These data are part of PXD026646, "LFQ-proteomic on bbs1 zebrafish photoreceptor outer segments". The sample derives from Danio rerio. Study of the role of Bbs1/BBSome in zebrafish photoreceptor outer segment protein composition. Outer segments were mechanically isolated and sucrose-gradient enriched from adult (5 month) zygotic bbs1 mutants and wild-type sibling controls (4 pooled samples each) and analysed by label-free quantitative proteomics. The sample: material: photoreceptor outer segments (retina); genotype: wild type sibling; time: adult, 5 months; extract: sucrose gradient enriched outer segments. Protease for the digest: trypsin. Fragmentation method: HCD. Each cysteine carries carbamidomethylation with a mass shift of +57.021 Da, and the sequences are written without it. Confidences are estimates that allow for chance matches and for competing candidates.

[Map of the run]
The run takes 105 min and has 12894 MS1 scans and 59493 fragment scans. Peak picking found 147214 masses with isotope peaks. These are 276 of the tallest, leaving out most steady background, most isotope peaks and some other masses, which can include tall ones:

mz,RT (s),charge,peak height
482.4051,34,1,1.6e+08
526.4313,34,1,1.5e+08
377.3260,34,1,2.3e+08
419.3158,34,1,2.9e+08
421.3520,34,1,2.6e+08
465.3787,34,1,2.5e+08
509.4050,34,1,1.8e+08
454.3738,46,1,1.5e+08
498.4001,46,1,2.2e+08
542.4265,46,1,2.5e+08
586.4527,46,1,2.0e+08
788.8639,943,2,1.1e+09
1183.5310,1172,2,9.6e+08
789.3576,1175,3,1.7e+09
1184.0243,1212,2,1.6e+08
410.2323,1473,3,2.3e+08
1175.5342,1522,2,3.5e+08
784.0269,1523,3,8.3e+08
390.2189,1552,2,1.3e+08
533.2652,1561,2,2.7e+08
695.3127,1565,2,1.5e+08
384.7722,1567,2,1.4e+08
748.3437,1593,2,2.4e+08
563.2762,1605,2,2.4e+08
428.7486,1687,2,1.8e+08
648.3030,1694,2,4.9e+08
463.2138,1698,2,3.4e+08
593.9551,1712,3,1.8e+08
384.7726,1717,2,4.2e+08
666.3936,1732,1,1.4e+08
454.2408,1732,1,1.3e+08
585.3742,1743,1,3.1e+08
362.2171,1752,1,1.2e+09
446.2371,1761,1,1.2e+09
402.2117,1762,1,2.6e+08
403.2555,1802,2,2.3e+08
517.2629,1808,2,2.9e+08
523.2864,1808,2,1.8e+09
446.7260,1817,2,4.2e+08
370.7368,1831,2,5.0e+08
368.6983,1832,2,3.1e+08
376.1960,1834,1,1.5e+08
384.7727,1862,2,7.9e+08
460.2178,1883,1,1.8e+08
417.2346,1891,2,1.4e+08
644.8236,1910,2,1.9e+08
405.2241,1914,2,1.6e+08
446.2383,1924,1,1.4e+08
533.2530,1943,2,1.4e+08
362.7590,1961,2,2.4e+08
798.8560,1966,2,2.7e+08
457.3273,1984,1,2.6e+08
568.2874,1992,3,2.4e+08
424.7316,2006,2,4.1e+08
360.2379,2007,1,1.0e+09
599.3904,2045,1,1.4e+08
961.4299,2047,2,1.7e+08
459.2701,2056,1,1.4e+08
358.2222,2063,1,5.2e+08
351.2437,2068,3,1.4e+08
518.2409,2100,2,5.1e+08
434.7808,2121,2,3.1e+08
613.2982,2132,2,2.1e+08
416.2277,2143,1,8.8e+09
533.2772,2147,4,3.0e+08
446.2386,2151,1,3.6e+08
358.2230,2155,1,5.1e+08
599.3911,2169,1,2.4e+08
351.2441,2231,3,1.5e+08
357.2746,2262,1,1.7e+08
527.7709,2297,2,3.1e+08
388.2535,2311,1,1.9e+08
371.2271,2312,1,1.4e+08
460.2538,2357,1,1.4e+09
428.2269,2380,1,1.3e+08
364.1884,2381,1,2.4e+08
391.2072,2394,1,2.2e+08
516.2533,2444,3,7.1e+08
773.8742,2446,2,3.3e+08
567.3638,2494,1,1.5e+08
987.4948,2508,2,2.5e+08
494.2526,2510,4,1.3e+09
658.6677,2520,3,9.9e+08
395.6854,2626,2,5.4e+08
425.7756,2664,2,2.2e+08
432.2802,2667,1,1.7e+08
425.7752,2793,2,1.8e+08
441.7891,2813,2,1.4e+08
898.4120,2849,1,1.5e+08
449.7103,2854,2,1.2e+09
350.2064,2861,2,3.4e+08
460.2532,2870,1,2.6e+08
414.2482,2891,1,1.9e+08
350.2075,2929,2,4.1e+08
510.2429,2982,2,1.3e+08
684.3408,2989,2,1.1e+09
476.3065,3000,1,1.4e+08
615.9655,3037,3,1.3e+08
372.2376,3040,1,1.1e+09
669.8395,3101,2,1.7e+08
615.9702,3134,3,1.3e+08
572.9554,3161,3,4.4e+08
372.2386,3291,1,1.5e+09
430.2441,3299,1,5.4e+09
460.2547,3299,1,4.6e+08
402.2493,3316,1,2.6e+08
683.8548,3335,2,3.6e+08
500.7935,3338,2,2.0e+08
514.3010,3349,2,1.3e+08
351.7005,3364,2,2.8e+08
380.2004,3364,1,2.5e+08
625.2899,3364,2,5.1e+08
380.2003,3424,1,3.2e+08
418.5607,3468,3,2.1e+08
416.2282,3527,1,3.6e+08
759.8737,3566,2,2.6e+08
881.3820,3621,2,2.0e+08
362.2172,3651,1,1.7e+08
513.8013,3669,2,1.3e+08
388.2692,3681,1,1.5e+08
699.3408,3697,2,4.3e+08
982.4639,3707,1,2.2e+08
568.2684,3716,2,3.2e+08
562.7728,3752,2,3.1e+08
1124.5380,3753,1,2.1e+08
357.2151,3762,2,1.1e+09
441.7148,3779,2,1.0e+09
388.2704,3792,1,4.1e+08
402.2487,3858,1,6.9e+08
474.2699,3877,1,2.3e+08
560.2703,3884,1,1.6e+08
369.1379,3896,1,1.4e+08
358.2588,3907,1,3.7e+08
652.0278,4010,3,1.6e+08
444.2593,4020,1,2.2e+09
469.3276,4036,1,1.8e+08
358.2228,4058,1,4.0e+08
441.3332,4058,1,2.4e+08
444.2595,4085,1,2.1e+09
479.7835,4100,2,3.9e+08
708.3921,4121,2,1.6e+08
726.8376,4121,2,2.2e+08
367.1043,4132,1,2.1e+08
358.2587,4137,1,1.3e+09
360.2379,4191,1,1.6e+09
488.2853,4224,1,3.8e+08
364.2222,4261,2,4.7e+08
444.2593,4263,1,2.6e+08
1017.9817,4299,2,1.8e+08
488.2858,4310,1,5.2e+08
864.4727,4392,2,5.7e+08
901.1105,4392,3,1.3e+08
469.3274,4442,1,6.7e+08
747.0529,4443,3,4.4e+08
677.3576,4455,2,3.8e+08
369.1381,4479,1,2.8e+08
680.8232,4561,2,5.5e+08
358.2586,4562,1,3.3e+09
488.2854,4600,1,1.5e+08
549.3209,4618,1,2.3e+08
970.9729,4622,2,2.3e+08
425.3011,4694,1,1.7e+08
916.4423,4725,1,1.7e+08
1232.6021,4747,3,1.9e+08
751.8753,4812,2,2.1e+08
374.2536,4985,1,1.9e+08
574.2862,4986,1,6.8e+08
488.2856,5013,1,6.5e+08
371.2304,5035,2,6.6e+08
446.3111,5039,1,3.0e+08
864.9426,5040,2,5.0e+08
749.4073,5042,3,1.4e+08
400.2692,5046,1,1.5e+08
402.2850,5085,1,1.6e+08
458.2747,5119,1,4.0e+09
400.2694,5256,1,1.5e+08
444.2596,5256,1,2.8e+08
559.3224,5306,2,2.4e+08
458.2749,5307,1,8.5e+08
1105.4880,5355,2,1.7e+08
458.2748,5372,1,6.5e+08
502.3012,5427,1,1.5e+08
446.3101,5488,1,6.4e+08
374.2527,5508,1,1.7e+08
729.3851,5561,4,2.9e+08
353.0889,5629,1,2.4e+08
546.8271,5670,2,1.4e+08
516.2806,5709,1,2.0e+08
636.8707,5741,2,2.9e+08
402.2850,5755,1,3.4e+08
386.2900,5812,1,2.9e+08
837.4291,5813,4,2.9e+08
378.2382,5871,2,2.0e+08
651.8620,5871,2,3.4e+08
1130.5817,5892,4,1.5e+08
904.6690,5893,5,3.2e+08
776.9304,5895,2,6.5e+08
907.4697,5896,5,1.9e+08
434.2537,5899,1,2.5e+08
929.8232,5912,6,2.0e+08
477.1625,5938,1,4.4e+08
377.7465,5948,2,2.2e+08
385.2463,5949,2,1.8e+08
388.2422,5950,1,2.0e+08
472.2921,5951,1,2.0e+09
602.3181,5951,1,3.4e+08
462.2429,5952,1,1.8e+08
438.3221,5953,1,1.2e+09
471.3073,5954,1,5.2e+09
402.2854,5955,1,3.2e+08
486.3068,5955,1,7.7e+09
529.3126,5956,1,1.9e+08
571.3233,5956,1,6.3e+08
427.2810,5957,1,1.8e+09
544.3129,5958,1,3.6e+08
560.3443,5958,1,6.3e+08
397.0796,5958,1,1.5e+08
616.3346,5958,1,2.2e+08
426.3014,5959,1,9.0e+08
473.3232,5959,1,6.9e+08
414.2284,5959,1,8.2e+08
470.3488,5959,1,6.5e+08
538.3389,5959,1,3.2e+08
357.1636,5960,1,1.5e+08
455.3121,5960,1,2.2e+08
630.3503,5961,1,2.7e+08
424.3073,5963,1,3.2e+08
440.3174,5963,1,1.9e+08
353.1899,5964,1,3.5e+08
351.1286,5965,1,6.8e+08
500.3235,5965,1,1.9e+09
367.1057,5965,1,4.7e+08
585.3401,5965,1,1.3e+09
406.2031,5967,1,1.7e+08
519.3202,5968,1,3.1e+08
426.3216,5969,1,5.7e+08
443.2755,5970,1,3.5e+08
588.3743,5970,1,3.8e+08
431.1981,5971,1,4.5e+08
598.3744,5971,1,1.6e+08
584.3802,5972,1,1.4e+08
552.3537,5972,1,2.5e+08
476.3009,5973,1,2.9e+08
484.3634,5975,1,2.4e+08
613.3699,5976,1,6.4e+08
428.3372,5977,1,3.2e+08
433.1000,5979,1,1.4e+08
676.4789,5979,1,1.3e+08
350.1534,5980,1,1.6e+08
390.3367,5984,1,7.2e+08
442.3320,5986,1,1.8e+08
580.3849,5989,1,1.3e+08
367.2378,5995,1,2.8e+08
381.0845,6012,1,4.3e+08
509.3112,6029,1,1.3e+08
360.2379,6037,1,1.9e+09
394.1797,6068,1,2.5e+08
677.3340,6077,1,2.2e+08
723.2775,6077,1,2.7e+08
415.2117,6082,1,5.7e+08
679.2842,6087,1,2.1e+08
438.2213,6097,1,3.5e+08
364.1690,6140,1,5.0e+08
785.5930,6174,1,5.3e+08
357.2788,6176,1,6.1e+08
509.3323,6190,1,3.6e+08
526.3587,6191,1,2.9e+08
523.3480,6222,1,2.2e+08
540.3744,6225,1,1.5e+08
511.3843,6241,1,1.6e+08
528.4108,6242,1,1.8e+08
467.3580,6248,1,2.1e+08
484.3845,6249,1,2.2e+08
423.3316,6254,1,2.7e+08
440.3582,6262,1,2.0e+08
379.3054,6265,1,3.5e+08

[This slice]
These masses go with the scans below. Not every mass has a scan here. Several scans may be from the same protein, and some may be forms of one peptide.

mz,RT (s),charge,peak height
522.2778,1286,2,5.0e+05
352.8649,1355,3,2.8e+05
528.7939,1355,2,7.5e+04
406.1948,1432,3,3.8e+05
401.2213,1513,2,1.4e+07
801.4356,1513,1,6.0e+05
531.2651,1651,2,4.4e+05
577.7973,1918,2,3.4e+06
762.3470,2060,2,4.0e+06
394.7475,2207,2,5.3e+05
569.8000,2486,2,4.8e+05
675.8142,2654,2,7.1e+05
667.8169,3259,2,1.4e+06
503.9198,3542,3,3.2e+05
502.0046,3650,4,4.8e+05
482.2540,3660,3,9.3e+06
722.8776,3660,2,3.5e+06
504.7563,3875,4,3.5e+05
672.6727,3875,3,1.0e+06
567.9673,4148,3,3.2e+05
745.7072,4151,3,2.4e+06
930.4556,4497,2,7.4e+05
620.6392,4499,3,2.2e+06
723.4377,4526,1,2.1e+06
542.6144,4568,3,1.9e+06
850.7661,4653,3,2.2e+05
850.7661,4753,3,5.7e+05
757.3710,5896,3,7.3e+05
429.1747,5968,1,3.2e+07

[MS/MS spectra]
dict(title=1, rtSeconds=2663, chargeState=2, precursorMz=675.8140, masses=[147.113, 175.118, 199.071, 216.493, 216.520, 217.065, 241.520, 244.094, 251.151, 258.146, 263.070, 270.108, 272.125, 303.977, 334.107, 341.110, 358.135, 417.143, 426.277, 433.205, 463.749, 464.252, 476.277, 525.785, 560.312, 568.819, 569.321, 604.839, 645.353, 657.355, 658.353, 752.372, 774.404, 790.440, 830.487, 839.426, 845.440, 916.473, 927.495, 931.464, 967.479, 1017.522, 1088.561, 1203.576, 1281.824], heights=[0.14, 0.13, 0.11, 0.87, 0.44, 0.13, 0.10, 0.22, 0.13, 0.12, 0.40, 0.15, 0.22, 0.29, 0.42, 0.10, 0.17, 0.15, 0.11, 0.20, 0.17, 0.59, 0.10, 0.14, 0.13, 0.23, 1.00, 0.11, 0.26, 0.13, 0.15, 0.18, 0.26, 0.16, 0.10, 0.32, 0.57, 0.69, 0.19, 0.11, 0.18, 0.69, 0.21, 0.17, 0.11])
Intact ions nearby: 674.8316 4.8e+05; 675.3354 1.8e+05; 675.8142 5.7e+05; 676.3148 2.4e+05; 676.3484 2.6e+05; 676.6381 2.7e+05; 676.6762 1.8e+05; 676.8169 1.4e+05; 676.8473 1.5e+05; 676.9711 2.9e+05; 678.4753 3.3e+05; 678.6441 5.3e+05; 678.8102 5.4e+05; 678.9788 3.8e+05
Interpretation: M(+15.99)DATAAELVEER (99%)
Protein: Malate dehydrogenase (mdh1aa, A0A2R9YJL1)
Assigned peaks:
y1 175.12
b2-CH4SO 199.07
b2 263.07
b3-CH4SO 270.11
internal AAE 272.13
b3 334.11
b4-H2O 417.14
y3 433.21
y5 645.35
y6 774.40
y7 845.44
y8 916.47
y9 1017.52
y10 1088.56
y11 1203.58

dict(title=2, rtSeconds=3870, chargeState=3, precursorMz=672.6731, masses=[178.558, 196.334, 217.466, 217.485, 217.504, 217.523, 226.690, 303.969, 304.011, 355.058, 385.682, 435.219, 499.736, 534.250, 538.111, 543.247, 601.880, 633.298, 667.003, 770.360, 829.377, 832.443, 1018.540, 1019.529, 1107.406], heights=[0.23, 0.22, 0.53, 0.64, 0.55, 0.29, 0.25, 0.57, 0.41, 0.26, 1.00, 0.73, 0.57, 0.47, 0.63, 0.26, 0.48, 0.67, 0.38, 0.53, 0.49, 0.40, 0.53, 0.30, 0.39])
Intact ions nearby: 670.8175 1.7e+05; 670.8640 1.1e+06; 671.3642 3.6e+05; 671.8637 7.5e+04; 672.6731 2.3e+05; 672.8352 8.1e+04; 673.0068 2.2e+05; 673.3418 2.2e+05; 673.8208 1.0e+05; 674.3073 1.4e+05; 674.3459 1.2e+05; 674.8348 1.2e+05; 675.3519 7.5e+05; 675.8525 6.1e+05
Interpretation: RDFVDHVESVDSVDGVLK (90%)
Protein: Arrestin 3b, retinal (X-arrestin) isoform X1 (arr3b, A0AC58H749)
Assigned peaks:
b6 2+ 385.68
b7 2+ 435.22
b8 2+ 499.74
b9-H2O 2+ 534.25
b9 2+ 543.25
b5 633.30
precursor-NH3 3+ 667.00
b6 770.36
b15 2+ 829.38
y8 832.44
y10 1018.54

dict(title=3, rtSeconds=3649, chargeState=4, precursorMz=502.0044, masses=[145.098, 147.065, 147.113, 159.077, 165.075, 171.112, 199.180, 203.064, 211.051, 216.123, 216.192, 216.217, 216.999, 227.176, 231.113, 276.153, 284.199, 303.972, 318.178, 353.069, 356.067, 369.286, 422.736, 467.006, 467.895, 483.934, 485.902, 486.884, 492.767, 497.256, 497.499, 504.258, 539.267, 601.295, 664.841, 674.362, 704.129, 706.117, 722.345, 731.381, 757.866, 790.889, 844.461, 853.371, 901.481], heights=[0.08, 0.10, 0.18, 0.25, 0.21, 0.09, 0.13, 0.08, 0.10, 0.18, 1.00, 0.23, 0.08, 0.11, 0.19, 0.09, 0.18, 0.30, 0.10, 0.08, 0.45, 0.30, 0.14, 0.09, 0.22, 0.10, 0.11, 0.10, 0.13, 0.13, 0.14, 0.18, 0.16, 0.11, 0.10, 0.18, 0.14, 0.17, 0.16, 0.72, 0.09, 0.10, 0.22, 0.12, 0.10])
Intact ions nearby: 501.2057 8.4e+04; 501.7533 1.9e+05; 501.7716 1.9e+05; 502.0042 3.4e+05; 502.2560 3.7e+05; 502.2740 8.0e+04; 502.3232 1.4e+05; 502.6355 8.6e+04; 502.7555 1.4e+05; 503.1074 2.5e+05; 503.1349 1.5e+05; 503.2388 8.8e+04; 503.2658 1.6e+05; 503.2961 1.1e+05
Interpretation: QFITADKPIHMEVSMEK as its M+1 isotope (99%)
Protein: Arrestin 3b, retinal (X-arrestin) isoform X1 (arr3b, A0AC58H749)
Assigned peaks:
y1 147.11
y2 276.15
precursor-H2O 4+ 497.26
precursor-NH3 4+ 497.50
b13 3+ 504.26
y14 3+ 539.27
y11 2+ 664.84
y6 722.35
y13 2+ 757.87
b14-NH3 2+ 790.89
y7 853.37
b8 901.48

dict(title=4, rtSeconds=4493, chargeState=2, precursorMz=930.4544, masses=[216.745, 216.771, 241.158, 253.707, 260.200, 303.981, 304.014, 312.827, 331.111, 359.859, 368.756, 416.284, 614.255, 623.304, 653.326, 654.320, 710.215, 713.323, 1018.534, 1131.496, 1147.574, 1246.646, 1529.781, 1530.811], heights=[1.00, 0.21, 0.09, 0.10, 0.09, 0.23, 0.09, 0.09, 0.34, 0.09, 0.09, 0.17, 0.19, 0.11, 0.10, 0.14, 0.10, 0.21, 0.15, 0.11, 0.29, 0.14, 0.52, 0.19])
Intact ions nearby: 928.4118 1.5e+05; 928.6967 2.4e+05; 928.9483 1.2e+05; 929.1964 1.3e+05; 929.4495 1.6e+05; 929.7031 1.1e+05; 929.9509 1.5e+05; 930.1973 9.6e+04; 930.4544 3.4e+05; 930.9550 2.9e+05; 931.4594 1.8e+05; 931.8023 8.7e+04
Interpretation: DFVDHVESVDSVDGVLK (90%)
Protein: Arrestin 3b, retinal (X-arrestin) isoform X1 (arr3b, A0AC58H749)
Assigned peaks:
y2 260.20
y4 416.28
b5 614.26
b6 713.32
y10 1018.53
y11 1147.57
y12 1246.65

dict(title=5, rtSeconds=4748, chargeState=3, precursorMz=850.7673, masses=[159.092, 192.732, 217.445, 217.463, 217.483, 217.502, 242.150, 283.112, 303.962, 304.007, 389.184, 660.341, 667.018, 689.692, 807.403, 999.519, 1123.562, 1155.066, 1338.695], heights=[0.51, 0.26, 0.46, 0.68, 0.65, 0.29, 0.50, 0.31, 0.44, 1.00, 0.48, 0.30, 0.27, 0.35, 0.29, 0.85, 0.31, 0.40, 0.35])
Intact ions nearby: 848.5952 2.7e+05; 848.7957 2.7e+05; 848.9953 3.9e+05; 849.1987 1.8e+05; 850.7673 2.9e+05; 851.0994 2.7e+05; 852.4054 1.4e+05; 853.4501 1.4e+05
Interpretation: IQM(+15.99)YPFEGTKPPNTPMQEALLK as its M+1 isotope (60%); or other (40%)
Protein: Arrestin 3b, retinal (X-arrestin) isoform X1 (arr3b, A0AC58H749), if the peptide is right
Assigned peaks:
b2 242.15
b3 389.18
y18 2+ 999.52
y12 1338.70

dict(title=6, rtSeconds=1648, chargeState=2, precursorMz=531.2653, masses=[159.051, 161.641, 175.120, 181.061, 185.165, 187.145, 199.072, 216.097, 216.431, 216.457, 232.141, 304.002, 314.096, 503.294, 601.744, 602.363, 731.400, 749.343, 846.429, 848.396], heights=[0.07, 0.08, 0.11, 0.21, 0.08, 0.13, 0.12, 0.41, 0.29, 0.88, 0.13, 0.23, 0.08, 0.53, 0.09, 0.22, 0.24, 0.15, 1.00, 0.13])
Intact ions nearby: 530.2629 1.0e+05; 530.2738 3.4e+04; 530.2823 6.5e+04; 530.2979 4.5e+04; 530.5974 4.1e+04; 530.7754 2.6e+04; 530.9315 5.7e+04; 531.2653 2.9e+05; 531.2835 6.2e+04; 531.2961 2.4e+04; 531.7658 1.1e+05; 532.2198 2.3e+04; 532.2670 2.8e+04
Interpretation: SQDEVSAIGR (99%)
Protein: Iron-sulfur cluster co-chaperone protein HscB (hscb, B0V1J6)
Assigned peaks:
y1 175.12
b2-NH3 199.07
b2 216.10
y2 232.14
b3-NH3 314.10
y5 503.29
y6 602.36
y7 731.40
y8 846.43

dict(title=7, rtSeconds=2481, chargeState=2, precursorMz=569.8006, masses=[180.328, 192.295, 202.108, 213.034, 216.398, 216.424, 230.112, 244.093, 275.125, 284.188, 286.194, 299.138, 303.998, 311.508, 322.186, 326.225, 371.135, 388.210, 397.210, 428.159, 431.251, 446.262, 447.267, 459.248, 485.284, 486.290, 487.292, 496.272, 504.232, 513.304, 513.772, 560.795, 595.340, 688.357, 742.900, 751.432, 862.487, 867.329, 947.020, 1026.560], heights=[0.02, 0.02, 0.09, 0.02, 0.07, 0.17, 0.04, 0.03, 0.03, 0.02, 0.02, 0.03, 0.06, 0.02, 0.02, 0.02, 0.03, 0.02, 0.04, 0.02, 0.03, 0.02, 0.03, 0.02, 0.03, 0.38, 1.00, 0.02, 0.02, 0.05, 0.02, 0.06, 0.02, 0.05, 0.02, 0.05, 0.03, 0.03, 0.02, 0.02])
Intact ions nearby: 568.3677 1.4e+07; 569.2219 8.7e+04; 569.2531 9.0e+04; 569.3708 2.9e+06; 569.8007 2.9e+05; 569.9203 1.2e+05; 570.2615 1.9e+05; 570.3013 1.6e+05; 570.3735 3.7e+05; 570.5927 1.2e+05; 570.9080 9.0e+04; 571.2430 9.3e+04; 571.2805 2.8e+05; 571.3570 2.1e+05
Interpretation: QMQGVVVSYK (90%)
Protein: Arrestin 3b, retinal (X-arrestin) isoform X1 (arr3b, A0AC58H749)
Assigned peaks:
b3-NH3 371.14
y3 397.21
b4-NH3 428.16
y8-H2O 2+ 431.25
y4 496.27
precursor-H2O 2+ 560.80
y5 595.34
y7 751.43

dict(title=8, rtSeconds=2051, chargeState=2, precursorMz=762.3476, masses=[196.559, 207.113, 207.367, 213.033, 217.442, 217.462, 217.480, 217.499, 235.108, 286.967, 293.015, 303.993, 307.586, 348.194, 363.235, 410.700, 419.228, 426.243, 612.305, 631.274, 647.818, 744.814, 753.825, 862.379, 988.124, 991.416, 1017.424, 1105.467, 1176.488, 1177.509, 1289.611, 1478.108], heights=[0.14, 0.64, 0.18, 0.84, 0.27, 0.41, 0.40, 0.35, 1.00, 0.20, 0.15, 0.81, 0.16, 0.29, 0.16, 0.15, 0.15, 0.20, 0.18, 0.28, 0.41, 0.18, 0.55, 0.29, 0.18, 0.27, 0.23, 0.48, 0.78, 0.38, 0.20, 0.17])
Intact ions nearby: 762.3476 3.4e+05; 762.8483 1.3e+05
Interpretation: AYIANEEDNIDEK (90%)
Protein: Arrestin 3b, retinal (X-arrestin) isoform X1 (arr3b, A0AC58H749)
Assigned peaks:
a2 207.11
b2 235.11
b3 348.19
b4 419.23
precursor-NH3 2+ 753.83
y7 862.38
y8 991.42
y9 1105.47
y10 1176.49
y11 1289.61

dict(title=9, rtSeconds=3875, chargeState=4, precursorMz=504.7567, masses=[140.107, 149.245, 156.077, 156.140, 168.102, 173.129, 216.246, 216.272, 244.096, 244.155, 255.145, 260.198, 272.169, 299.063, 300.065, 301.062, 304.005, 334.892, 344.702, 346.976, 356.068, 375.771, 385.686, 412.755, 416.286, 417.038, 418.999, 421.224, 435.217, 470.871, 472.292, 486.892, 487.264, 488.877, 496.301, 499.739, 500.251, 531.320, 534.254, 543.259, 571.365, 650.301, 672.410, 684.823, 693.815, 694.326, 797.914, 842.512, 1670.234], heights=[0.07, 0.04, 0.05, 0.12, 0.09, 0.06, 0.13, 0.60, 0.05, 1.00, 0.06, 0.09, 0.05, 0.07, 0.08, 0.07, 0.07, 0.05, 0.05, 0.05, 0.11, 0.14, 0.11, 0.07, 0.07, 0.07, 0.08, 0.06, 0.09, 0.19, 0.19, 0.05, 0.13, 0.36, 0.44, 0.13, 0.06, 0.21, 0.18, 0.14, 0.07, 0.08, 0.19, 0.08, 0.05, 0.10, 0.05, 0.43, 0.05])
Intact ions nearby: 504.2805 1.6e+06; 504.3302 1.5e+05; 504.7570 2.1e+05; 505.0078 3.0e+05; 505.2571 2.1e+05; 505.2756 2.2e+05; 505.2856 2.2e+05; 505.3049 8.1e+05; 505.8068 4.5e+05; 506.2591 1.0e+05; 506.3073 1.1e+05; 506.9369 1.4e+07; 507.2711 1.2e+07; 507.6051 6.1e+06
The same neutral mass as scan 2, at another charge and at about the same time. The peaks in common include that scan's b6 2+, b7 2+, b8 2+ and b9 2+.
Interpretation: RDFVDHVESVDSVDGVLK (99%)
Protein: Arrestin 3b, retinal (X-arrestin) isoform X1 (arr3b, A0AC58H749)
Assigned peaks:
y2 260.20
b6 2+ 385.69
y4 416.29
b7 2+ 435.22
b8 2+ 499.74
y14 3+ 500.25
y5 531.32
b14 3+ 534.25
b9 2+ 543.26
b11 2+ 650.30
b12-H2O 2+ 684.82
b12 2+ 693.82

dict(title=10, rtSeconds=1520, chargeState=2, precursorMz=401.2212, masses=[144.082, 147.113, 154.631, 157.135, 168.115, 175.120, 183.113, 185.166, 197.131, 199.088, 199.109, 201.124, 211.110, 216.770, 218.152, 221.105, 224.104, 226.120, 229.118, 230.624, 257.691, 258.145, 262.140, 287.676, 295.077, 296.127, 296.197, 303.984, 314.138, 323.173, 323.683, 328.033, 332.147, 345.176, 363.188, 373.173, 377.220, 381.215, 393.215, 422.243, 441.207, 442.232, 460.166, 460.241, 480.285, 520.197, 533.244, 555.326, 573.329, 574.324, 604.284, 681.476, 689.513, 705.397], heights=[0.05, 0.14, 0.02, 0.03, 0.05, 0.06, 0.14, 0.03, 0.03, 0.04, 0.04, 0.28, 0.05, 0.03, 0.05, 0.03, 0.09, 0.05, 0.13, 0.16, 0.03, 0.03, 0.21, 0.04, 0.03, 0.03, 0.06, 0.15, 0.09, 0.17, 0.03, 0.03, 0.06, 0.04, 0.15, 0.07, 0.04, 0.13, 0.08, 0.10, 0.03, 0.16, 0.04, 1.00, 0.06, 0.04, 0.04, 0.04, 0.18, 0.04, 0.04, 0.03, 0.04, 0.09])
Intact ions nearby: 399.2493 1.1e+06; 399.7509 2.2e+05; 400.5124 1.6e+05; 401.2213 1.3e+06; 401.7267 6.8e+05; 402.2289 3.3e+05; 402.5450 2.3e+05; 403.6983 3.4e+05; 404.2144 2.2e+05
Interpretation: EVIPTDK (95%)
Protein: Malate dehydrogenase (mdh1aa, A0A2R9YJL1)
Assigned peaks:
y1 147.11
internal PT 199.11
a2 201.12
b2-H2O 211.11
b2 229.12
y4 2+ 230.62
y2 262.14
internal PTD-H2O 296.13
internal PTD 314.14
y3-H2O 345.18
y3 363.19
y4-H2O 442.23
y4 460.24
y5 573.33

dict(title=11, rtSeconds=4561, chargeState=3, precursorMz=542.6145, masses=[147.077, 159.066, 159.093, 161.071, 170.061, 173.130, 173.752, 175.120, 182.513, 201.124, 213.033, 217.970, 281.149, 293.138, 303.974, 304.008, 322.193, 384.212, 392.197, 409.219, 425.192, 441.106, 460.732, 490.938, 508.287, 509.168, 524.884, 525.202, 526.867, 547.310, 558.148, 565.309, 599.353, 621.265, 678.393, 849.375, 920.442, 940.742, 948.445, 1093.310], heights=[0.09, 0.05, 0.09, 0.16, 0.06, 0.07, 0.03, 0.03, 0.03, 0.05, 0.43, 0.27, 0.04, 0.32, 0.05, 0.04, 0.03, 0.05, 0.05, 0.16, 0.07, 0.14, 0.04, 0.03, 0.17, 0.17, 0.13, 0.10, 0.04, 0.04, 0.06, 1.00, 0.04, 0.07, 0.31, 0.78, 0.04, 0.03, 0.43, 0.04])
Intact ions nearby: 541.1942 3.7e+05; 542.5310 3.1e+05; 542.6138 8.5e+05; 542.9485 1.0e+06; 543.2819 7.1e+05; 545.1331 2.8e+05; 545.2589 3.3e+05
Interpretation: YGREDLDVIGVSFR (99%)
Protein: Arrestin 3b, retinal (X-arrestin) isoform X1 (arr3b, A0AC58H749)
Assigned peaks:
y1 175.12
y2 322.19
y3-NH3 392.20
y3 409.22
b7 2+ 425.19
y4 508.29
y5 565.31
b5 621.27
y6 678.39
b7 849.38
b8 948.45

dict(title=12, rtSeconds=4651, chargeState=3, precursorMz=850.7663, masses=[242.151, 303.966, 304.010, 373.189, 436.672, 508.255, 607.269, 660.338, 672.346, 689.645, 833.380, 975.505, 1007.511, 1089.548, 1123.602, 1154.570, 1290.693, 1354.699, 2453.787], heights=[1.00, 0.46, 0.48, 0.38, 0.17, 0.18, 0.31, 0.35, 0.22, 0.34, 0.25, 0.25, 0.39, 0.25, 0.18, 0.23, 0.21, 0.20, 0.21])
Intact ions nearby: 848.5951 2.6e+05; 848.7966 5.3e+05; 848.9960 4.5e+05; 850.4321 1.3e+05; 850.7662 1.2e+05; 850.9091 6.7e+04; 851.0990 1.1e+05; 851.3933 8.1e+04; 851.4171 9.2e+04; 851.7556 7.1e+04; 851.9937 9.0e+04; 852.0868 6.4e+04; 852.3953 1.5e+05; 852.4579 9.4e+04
Interpretation: IQMYPFEGTKPPNTPM(+15.99)QEALLK as its M+1 isotope (60%); or other (40%)
Protein: Arrestin 3b, retinal (X-arrestin) isoform X1 (arr3b, A0AC58H749), if the peptide is right
Assigned peaks:
b2 242.15
b3 373.19
internal PFEGTK 660.34
y18 2+ 1007.51
y20 2+ 1154.57
y12-CH4SO 1290.69
y12 1354.70

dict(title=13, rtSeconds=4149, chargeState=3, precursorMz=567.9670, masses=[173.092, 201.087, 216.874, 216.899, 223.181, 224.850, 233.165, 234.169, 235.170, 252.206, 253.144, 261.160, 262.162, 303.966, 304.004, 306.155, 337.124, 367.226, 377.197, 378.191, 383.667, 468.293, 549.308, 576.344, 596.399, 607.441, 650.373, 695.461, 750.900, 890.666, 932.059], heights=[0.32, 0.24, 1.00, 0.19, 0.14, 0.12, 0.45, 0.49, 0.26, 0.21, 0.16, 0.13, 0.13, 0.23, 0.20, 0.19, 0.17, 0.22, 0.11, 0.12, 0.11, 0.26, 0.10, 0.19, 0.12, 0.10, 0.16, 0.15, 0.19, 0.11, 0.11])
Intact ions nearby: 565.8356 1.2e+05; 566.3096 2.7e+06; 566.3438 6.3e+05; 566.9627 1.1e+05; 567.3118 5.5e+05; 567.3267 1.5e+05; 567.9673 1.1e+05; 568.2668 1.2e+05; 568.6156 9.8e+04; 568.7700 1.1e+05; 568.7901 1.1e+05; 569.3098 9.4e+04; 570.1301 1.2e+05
Interpretation: AEDSFEDVIVKPPVR as its M+1 isotope (90%)
Protein: Dynein light intermediate chain (dync1li1, Q1LUM9)
Assigned peaks:
a2 173.09
b2 201.09
y4 468.29
y10 2+ 576.34
y5 596.40
y6 695.46
y13 2+ 750.90

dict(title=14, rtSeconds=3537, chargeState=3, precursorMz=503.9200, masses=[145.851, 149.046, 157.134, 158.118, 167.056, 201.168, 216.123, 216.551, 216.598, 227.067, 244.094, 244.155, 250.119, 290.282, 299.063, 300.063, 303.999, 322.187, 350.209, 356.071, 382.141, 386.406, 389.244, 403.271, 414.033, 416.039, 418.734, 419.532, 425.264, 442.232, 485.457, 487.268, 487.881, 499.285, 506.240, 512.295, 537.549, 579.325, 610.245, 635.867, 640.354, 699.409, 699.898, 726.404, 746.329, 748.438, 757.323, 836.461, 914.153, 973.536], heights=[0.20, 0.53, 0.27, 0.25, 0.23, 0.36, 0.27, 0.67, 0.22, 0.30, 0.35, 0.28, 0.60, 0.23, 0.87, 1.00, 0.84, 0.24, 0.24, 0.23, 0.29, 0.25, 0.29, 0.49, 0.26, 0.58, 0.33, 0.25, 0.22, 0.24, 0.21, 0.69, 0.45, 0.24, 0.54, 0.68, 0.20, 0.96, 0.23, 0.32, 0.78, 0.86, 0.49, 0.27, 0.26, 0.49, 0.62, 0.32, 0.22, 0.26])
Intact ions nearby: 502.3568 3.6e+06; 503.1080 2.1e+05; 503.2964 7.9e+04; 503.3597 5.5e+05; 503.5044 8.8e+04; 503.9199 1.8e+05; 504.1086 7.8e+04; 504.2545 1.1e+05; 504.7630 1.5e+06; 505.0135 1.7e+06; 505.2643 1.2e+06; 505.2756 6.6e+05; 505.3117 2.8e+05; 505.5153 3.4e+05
Interpretation: DEHLDFIQSHIR (99%)
Protein: Dynein light intermediate chain (dync1li1, Q1LUM9)
Assigned peaks:
b2-H2O 227.07
b3 382.14
y3 425.26
y4 512.30
b5 610.25
y5 640.35
b6 757.32

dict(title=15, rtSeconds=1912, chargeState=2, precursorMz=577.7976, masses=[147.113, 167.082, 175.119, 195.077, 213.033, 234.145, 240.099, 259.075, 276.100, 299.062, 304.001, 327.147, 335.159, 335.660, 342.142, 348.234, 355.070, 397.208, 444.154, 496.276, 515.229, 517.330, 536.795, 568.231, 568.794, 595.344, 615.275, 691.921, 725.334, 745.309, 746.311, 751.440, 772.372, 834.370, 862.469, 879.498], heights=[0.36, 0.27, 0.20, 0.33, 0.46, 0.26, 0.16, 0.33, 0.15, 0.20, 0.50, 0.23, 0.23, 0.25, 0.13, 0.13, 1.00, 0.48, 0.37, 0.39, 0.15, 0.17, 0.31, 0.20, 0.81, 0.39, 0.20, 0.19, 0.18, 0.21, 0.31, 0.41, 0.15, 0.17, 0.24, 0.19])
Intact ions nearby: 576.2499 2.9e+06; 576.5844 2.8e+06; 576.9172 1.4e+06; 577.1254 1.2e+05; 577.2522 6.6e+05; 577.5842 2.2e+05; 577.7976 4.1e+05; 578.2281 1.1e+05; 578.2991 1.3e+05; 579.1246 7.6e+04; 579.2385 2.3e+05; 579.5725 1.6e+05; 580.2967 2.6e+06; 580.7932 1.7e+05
Compared with scan 7, this peptide measures about 15.99 Da heavier. Recurring here: that scan's y3, y4, y5 and y7.
Interpretation: QM(+15.99)QGVVVSYK (99%)
Protein: Arrestin 3b, retinal (X-arrestin) isoform X1 (arr3b, A0AC58H749)
Assigned peaks:
y1 147.11
b2-NH3 259.08
b2 276.10
y3 397.21
b4-NH3 444.15
y4 496.28
precursor-H2O 2+ 568.79
y5 595.34
y7 751.44
y8-NH3 862.47
y8 879.50

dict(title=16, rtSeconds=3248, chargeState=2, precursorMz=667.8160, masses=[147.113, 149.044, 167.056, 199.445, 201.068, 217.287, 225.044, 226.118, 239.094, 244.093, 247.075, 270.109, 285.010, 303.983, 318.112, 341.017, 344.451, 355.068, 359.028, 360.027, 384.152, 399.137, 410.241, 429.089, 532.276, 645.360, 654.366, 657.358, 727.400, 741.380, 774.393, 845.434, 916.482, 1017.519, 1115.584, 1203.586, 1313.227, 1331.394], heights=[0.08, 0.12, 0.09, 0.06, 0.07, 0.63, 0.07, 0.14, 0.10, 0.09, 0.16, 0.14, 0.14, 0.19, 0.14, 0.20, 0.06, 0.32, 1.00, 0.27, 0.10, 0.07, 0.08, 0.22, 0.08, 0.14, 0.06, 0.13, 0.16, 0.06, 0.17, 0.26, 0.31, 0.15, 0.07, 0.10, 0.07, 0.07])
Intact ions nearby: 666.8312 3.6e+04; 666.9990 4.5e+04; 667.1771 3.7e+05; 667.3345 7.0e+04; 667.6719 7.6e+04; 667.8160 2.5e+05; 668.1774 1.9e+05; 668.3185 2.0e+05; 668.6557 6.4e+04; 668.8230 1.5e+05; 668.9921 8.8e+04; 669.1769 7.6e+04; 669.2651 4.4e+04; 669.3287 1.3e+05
Against scan 1, the neutral mass is about 16.00 Da lighter. Recurring here: that scan's y5, y6, y7, y8, y9 and y11. Shifted by that mass: scan 1's b2 to 247.08, b3 to 318.11.
Interpretation: MDATAAELVEER (99%)
Protein: Malate dehydrogenase (mdh1aa, A0A2R9YJL1)
Assigned peaks:
b2 247.08
b3 318.11
y4 532.28
y5 645.36
y6 774.39
y7 845.43
y8 916.48
y9 1017.52
y11 1203.59

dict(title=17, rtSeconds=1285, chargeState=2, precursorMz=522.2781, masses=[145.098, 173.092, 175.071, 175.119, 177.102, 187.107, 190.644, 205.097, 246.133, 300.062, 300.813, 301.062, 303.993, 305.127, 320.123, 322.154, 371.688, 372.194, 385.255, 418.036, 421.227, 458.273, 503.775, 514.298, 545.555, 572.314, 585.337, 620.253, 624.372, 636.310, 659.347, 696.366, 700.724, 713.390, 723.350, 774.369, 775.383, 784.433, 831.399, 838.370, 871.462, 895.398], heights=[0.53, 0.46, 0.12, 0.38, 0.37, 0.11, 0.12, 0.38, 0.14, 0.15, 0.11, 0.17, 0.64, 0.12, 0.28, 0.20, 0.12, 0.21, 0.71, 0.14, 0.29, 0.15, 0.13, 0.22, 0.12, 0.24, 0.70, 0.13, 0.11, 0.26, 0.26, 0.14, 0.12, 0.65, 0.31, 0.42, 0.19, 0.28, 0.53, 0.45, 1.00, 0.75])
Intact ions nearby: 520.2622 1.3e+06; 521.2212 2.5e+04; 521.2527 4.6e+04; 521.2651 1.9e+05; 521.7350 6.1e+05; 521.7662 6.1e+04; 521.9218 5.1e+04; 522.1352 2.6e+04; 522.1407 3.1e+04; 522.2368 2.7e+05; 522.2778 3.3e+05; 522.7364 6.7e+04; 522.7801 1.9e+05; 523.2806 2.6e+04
Interpretation: TASAQAEPIR (99%)
Protein: Malate dehydrogenase (mdh1aa, A0A2R9YJL1)
Assigned peaks:
a2 145.10
b2 173.09
y1 175.12
y3 385.26
y4 514.30
y5 585.34
y6-NH3 696.37
y6 713.39
y7 784.43
y8 871.46

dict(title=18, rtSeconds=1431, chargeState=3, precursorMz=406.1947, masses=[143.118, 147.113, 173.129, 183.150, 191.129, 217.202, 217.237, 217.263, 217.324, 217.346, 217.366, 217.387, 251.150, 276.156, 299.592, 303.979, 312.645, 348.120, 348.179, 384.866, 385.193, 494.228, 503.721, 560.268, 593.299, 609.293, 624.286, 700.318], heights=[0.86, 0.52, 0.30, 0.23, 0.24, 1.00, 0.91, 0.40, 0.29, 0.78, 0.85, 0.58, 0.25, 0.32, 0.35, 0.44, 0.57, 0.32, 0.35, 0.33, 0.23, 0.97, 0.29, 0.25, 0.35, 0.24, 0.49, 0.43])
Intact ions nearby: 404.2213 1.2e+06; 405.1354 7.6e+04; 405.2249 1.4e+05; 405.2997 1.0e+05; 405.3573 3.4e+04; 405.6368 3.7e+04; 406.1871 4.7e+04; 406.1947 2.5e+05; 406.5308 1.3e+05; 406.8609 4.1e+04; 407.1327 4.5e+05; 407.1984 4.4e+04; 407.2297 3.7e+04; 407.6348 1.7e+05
Interpretation: PIHM(+15.99)EVSMEK (99%)
Protein: Arrestin 3b, retinal (X-arrestin) isoform X1 (arr3b, A0AC58H749)
Assigned peaks:
y1 147.11
a2 183.15
y2 276.16
b5 2+ 312.65
precursor-CH4SO 3+ 384.87
y4 494.23
y8 2+ 503.72
y9 2+ 560.27
y5 593.30
b5 624.29

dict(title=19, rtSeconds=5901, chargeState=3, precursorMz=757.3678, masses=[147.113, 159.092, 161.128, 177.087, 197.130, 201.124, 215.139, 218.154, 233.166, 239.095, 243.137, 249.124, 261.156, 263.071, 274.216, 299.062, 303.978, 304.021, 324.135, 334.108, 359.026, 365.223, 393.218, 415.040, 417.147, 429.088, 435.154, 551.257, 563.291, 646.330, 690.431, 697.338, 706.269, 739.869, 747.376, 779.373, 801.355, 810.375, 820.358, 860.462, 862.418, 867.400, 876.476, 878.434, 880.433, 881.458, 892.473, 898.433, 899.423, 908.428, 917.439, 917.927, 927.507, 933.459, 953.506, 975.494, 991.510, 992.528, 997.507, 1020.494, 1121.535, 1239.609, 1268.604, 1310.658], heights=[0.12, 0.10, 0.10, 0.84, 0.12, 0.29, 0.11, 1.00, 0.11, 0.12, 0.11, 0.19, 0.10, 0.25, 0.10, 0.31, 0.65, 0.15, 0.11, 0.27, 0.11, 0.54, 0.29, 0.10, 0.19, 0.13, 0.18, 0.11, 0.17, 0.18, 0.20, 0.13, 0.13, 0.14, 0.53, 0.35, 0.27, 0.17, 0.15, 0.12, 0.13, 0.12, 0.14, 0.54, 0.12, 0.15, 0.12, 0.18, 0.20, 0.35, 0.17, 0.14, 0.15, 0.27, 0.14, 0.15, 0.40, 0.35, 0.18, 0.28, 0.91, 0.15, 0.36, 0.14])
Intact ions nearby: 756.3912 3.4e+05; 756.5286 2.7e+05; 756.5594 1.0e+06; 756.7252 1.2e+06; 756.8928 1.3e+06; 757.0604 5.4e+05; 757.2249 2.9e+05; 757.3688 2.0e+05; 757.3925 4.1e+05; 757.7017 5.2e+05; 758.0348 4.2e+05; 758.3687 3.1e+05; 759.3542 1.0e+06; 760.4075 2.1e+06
Interpretation: M(+15.99)DATAAELVEERDTALTFLSA (90%)
Protein: Malate dehydrogenase (mdh1aa, A0A2R9YJL1)
Assigned peaks:
y2 177.09
b2 263.07
b3 334.11
b4-H2O 417.15
b4 435.15
b7 706.27
b8-H2O 801.36
b15 2+ 810.38
b17-H2O 2+ 908.43
b17 2+ 917.44

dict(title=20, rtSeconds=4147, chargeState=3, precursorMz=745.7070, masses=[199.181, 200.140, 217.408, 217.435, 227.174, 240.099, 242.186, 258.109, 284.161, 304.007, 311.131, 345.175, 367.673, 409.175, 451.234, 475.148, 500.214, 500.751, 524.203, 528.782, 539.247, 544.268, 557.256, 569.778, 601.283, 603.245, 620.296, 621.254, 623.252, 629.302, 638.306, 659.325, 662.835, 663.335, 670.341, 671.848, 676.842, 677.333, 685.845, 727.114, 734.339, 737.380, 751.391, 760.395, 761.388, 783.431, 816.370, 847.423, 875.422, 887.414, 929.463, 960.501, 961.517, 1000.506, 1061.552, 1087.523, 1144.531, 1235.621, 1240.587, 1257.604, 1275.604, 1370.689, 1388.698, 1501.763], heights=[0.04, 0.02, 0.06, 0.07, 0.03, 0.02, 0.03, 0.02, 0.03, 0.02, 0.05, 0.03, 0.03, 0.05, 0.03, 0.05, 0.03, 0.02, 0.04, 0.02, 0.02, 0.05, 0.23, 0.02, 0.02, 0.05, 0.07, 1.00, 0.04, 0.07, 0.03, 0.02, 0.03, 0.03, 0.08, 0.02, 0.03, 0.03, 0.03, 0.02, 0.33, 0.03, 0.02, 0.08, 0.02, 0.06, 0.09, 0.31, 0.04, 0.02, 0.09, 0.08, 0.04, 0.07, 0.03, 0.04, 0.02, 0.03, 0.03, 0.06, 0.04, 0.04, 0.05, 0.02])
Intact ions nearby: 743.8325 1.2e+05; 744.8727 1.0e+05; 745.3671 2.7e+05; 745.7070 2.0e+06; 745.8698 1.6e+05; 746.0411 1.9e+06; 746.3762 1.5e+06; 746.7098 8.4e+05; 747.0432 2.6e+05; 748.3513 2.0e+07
Interpretation: LKDEDTNLASSTLLIPDM(+15.99)DK (99%)
Protein: Arrestin 3b, retinal (X-arrestin) isoform X1 (arr3b, A0AC58H749)
Assigned peaks:
internal LL-CO 199.18
internal LL 227.17
b2 242.19
y5 2+ 311.13
y3-CH4SO 345.18
y6 2+ 367.67
y3 409.18
internal PDM(+15.99)D 475.15
b9 2+ 500.75
y4 524.20
b10 2+ 544.27
y5-CH4SO 557.26
b5 601.28
y5-H2O 603.25
y5 621.25
b12-H2O 2+ 629.30
b12 2+ 638.31
y6-CH4SO 670.34
b13-H2O 2+ 685.85
y6 734.34
b14 2+ 751.39
b7 816.37
y7 847.42
b8 929.46
y8 960.50
y9 1061.55
b10 1087.52
y11 1235.62
b12-H2O 1257.60
b12 1275.60
b13-H2O 1370.69
b13 1388.70
b14 1501.76

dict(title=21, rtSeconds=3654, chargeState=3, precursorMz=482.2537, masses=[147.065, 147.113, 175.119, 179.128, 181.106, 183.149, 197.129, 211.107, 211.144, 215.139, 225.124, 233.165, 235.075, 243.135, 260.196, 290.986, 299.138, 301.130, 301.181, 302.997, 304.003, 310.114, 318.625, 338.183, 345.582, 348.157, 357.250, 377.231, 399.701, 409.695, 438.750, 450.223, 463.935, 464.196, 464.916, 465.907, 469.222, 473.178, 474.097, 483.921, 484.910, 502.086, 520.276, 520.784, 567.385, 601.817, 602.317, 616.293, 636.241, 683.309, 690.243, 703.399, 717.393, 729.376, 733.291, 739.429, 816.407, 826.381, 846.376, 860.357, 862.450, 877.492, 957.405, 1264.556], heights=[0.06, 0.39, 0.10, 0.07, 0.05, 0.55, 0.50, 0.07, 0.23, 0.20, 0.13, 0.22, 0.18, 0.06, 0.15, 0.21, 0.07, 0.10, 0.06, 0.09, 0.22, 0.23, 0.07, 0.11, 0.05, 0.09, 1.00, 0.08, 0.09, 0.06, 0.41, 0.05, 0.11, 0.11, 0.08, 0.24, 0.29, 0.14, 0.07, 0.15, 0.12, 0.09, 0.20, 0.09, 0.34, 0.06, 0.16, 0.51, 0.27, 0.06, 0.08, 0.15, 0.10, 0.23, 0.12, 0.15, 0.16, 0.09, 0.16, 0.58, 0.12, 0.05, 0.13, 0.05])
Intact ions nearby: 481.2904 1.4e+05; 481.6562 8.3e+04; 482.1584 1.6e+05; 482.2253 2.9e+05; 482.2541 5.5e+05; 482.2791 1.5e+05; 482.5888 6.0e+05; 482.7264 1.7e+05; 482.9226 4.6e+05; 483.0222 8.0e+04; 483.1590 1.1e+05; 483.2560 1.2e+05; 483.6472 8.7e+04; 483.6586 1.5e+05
Interpretation: ELYYHGDPIPIK (99%)
Protein: Arrestin 3b, retinal (X-arrestin) isoform X1 (arr3b, A0AC58H749)
Assigned peaks:
y1 147.11
y3 2+ 179.13
a2 215.14
b2-H2O 225.12
b2 243.14
y2 260.20
internal HGD 310.11
y3 357.25
y8 2+ 438.75
internal YYH 464.20
internal YHGD 473.18
y9 2+ 520.28
y5 567.39
y10 2+ 601.82
y7 739.43
b7-H2O 860.36
b8-H2O 957.41
Likely interfering peptide: M(+15.99)SLFMYR (2+, m/z 482.23): y1 175.12, b2 235.08, y2 338.18, b3 348.16, y3 469.22, y4 616.29, y5 729.38, y6 816.41

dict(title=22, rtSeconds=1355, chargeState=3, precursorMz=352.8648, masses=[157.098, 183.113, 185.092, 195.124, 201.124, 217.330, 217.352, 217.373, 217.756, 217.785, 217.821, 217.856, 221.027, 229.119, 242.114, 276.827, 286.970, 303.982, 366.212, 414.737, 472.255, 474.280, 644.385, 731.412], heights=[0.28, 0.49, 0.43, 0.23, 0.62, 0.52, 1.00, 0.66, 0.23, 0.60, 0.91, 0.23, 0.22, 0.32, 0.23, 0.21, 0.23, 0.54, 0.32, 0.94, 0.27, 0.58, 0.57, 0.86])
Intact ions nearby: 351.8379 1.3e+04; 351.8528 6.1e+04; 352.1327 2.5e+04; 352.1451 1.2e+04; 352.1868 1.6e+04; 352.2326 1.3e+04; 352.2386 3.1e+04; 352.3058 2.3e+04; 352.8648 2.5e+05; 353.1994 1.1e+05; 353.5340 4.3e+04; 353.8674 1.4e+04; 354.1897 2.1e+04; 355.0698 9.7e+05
Interpretation: IDPSGLNGRK (99%)
Protein: Arrestin 3b, retinal (X-arrestin) isoform X1 (arr3b, A0AC58H749)
Assigned peaks:
a2 201.12
b2 229.12
internal PSG 242.11
y8 3+ 276.83
y7 2+ 366.21
y8 2+ 414.74
y9 2+ 472.26
y4 474.28
y6 644.39
y7 731.41

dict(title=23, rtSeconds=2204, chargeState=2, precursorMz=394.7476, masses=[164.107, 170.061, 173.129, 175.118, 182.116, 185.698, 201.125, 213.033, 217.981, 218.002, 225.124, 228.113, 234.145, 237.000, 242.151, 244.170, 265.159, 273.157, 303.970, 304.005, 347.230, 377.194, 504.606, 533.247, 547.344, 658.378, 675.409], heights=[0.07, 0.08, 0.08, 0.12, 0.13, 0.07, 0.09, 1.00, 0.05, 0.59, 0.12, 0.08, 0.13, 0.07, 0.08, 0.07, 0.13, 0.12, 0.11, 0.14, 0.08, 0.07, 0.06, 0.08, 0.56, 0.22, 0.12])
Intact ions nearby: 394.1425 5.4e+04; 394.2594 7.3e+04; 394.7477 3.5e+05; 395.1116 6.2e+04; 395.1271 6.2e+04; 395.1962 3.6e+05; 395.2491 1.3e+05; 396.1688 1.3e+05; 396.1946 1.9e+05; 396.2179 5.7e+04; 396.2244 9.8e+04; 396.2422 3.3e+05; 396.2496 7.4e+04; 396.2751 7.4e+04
Interpretation: LQSLLSK (70%); or other (30%)
Protein: Dynein light intermediate chain (dync1li1, Q1LUM9), if the peptide is right
Assigned peaks:
b2-NH3 225.12
y2 234.15
b2 242.15
y3 347.23
y5 547.34
y6-NH3 658.38
y6 675.41

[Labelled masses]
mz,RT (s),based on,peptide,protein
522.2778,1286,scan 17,TASAQAEPIR,mdh1aa
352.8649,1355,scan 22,IDPSGLNGRK,arr3b
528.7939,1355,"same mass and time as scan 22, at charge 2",IDPSGLNGRK,arr3b
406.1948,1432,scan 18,PIHM(+15.99)EVSMEK,arr3b
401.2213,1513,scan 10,EVIPTDK,mdh1aa
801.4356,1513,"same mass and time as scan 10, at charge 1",EVIPTDK,mdh1aa
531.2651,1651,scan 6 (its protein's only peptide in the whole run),SQDEVSAIGR,hscb (rests on one peptide)
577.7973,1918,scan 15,QM(+15.99)QGVVVSYK,arr3b
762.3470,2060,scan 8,AYIANEEDNIDEK,arr3b
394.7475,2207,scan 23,LQSLLSK (uncertain),"dync1li1, if the peptide is right"
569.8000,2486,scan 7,QMQGVVVSYK,arr3b
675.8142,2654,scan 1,M(+15.99)DATAAELVEER,mdh1aa
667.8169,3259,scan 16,MDATAAELVEER,mdh1aa
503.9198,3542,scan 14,DEHLDFIQSHIR,dync1li1
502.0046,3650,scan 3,QFITADKPIHMEVSMEK as its M+1 isotope,arr3b
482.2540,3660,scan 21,ELYYHGDPIPIK,arr3b
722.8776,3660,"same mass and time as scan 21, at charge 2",ELYYHGDPIPIK,arr3b
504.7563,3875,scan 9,RDFVDHVESVDSVDGVLK,arr3b
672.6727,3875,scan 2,RDFVDHVESVDSVDGVLK,arr3b
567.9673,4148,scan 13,AEDSFEDVIVKPPVR as its M+1 isotope,dync1li1
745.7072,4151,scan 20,LKDEDTNLASSTLLIPDM(+15.99)DK,arr3b
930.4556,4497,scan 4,DFVDHVESVDSVDGVLK,arr3b
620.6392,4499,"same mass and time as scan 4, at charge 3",DFVDHVESVDSVDGVLK,arr3b
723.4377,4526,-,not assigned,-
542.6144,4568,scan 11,YGREDLDVIGVSFR,arr3b
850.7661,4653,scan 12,IQMYPFEGTKPPNTPM(+15.99)QEALLK as its M+1 isotope (uncertain),"arr3b, if the peptide is right"
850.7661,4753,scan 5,IQM(+15.99)YPFEGTKPPNTPMQEALLK as its M+1 isotope (uncertain),"arr3b, if the peptide is right"
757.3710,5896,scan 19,M(+15.99)DATAAELVEERDTALTFLSA,mdh1aa
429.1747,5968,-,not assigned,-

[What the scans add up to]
- Scans 1, 10, 16, 17 and 19: 4 peptides of Malate dehydrogenase (mdh1aa, A0A2R9YJL1). These scans cover residues 14-23, 84-90 and 330-350 of its 350 residues.
- Scans 2, 3, 4, 7, 8, 9, 11, 15, 18, 20, 21 and 22: 10 peptides of Arrestin 3b, retinal (X-arrestin) isoform X1 (arr3b, A0AC58H749). These scans cover residues 21-48, 59-72, 143-155, 187-215 and 291-320 of its 374 residues. Scans 5 and 12 may belong here too.
- Scans 13 and 14: 2 peptides of Dynein light intermediate chain (dync1li1, Q1LUM9). These scans cover residues 244-255 and 328-342 of its 501 residues. Scan 23 may belong here too.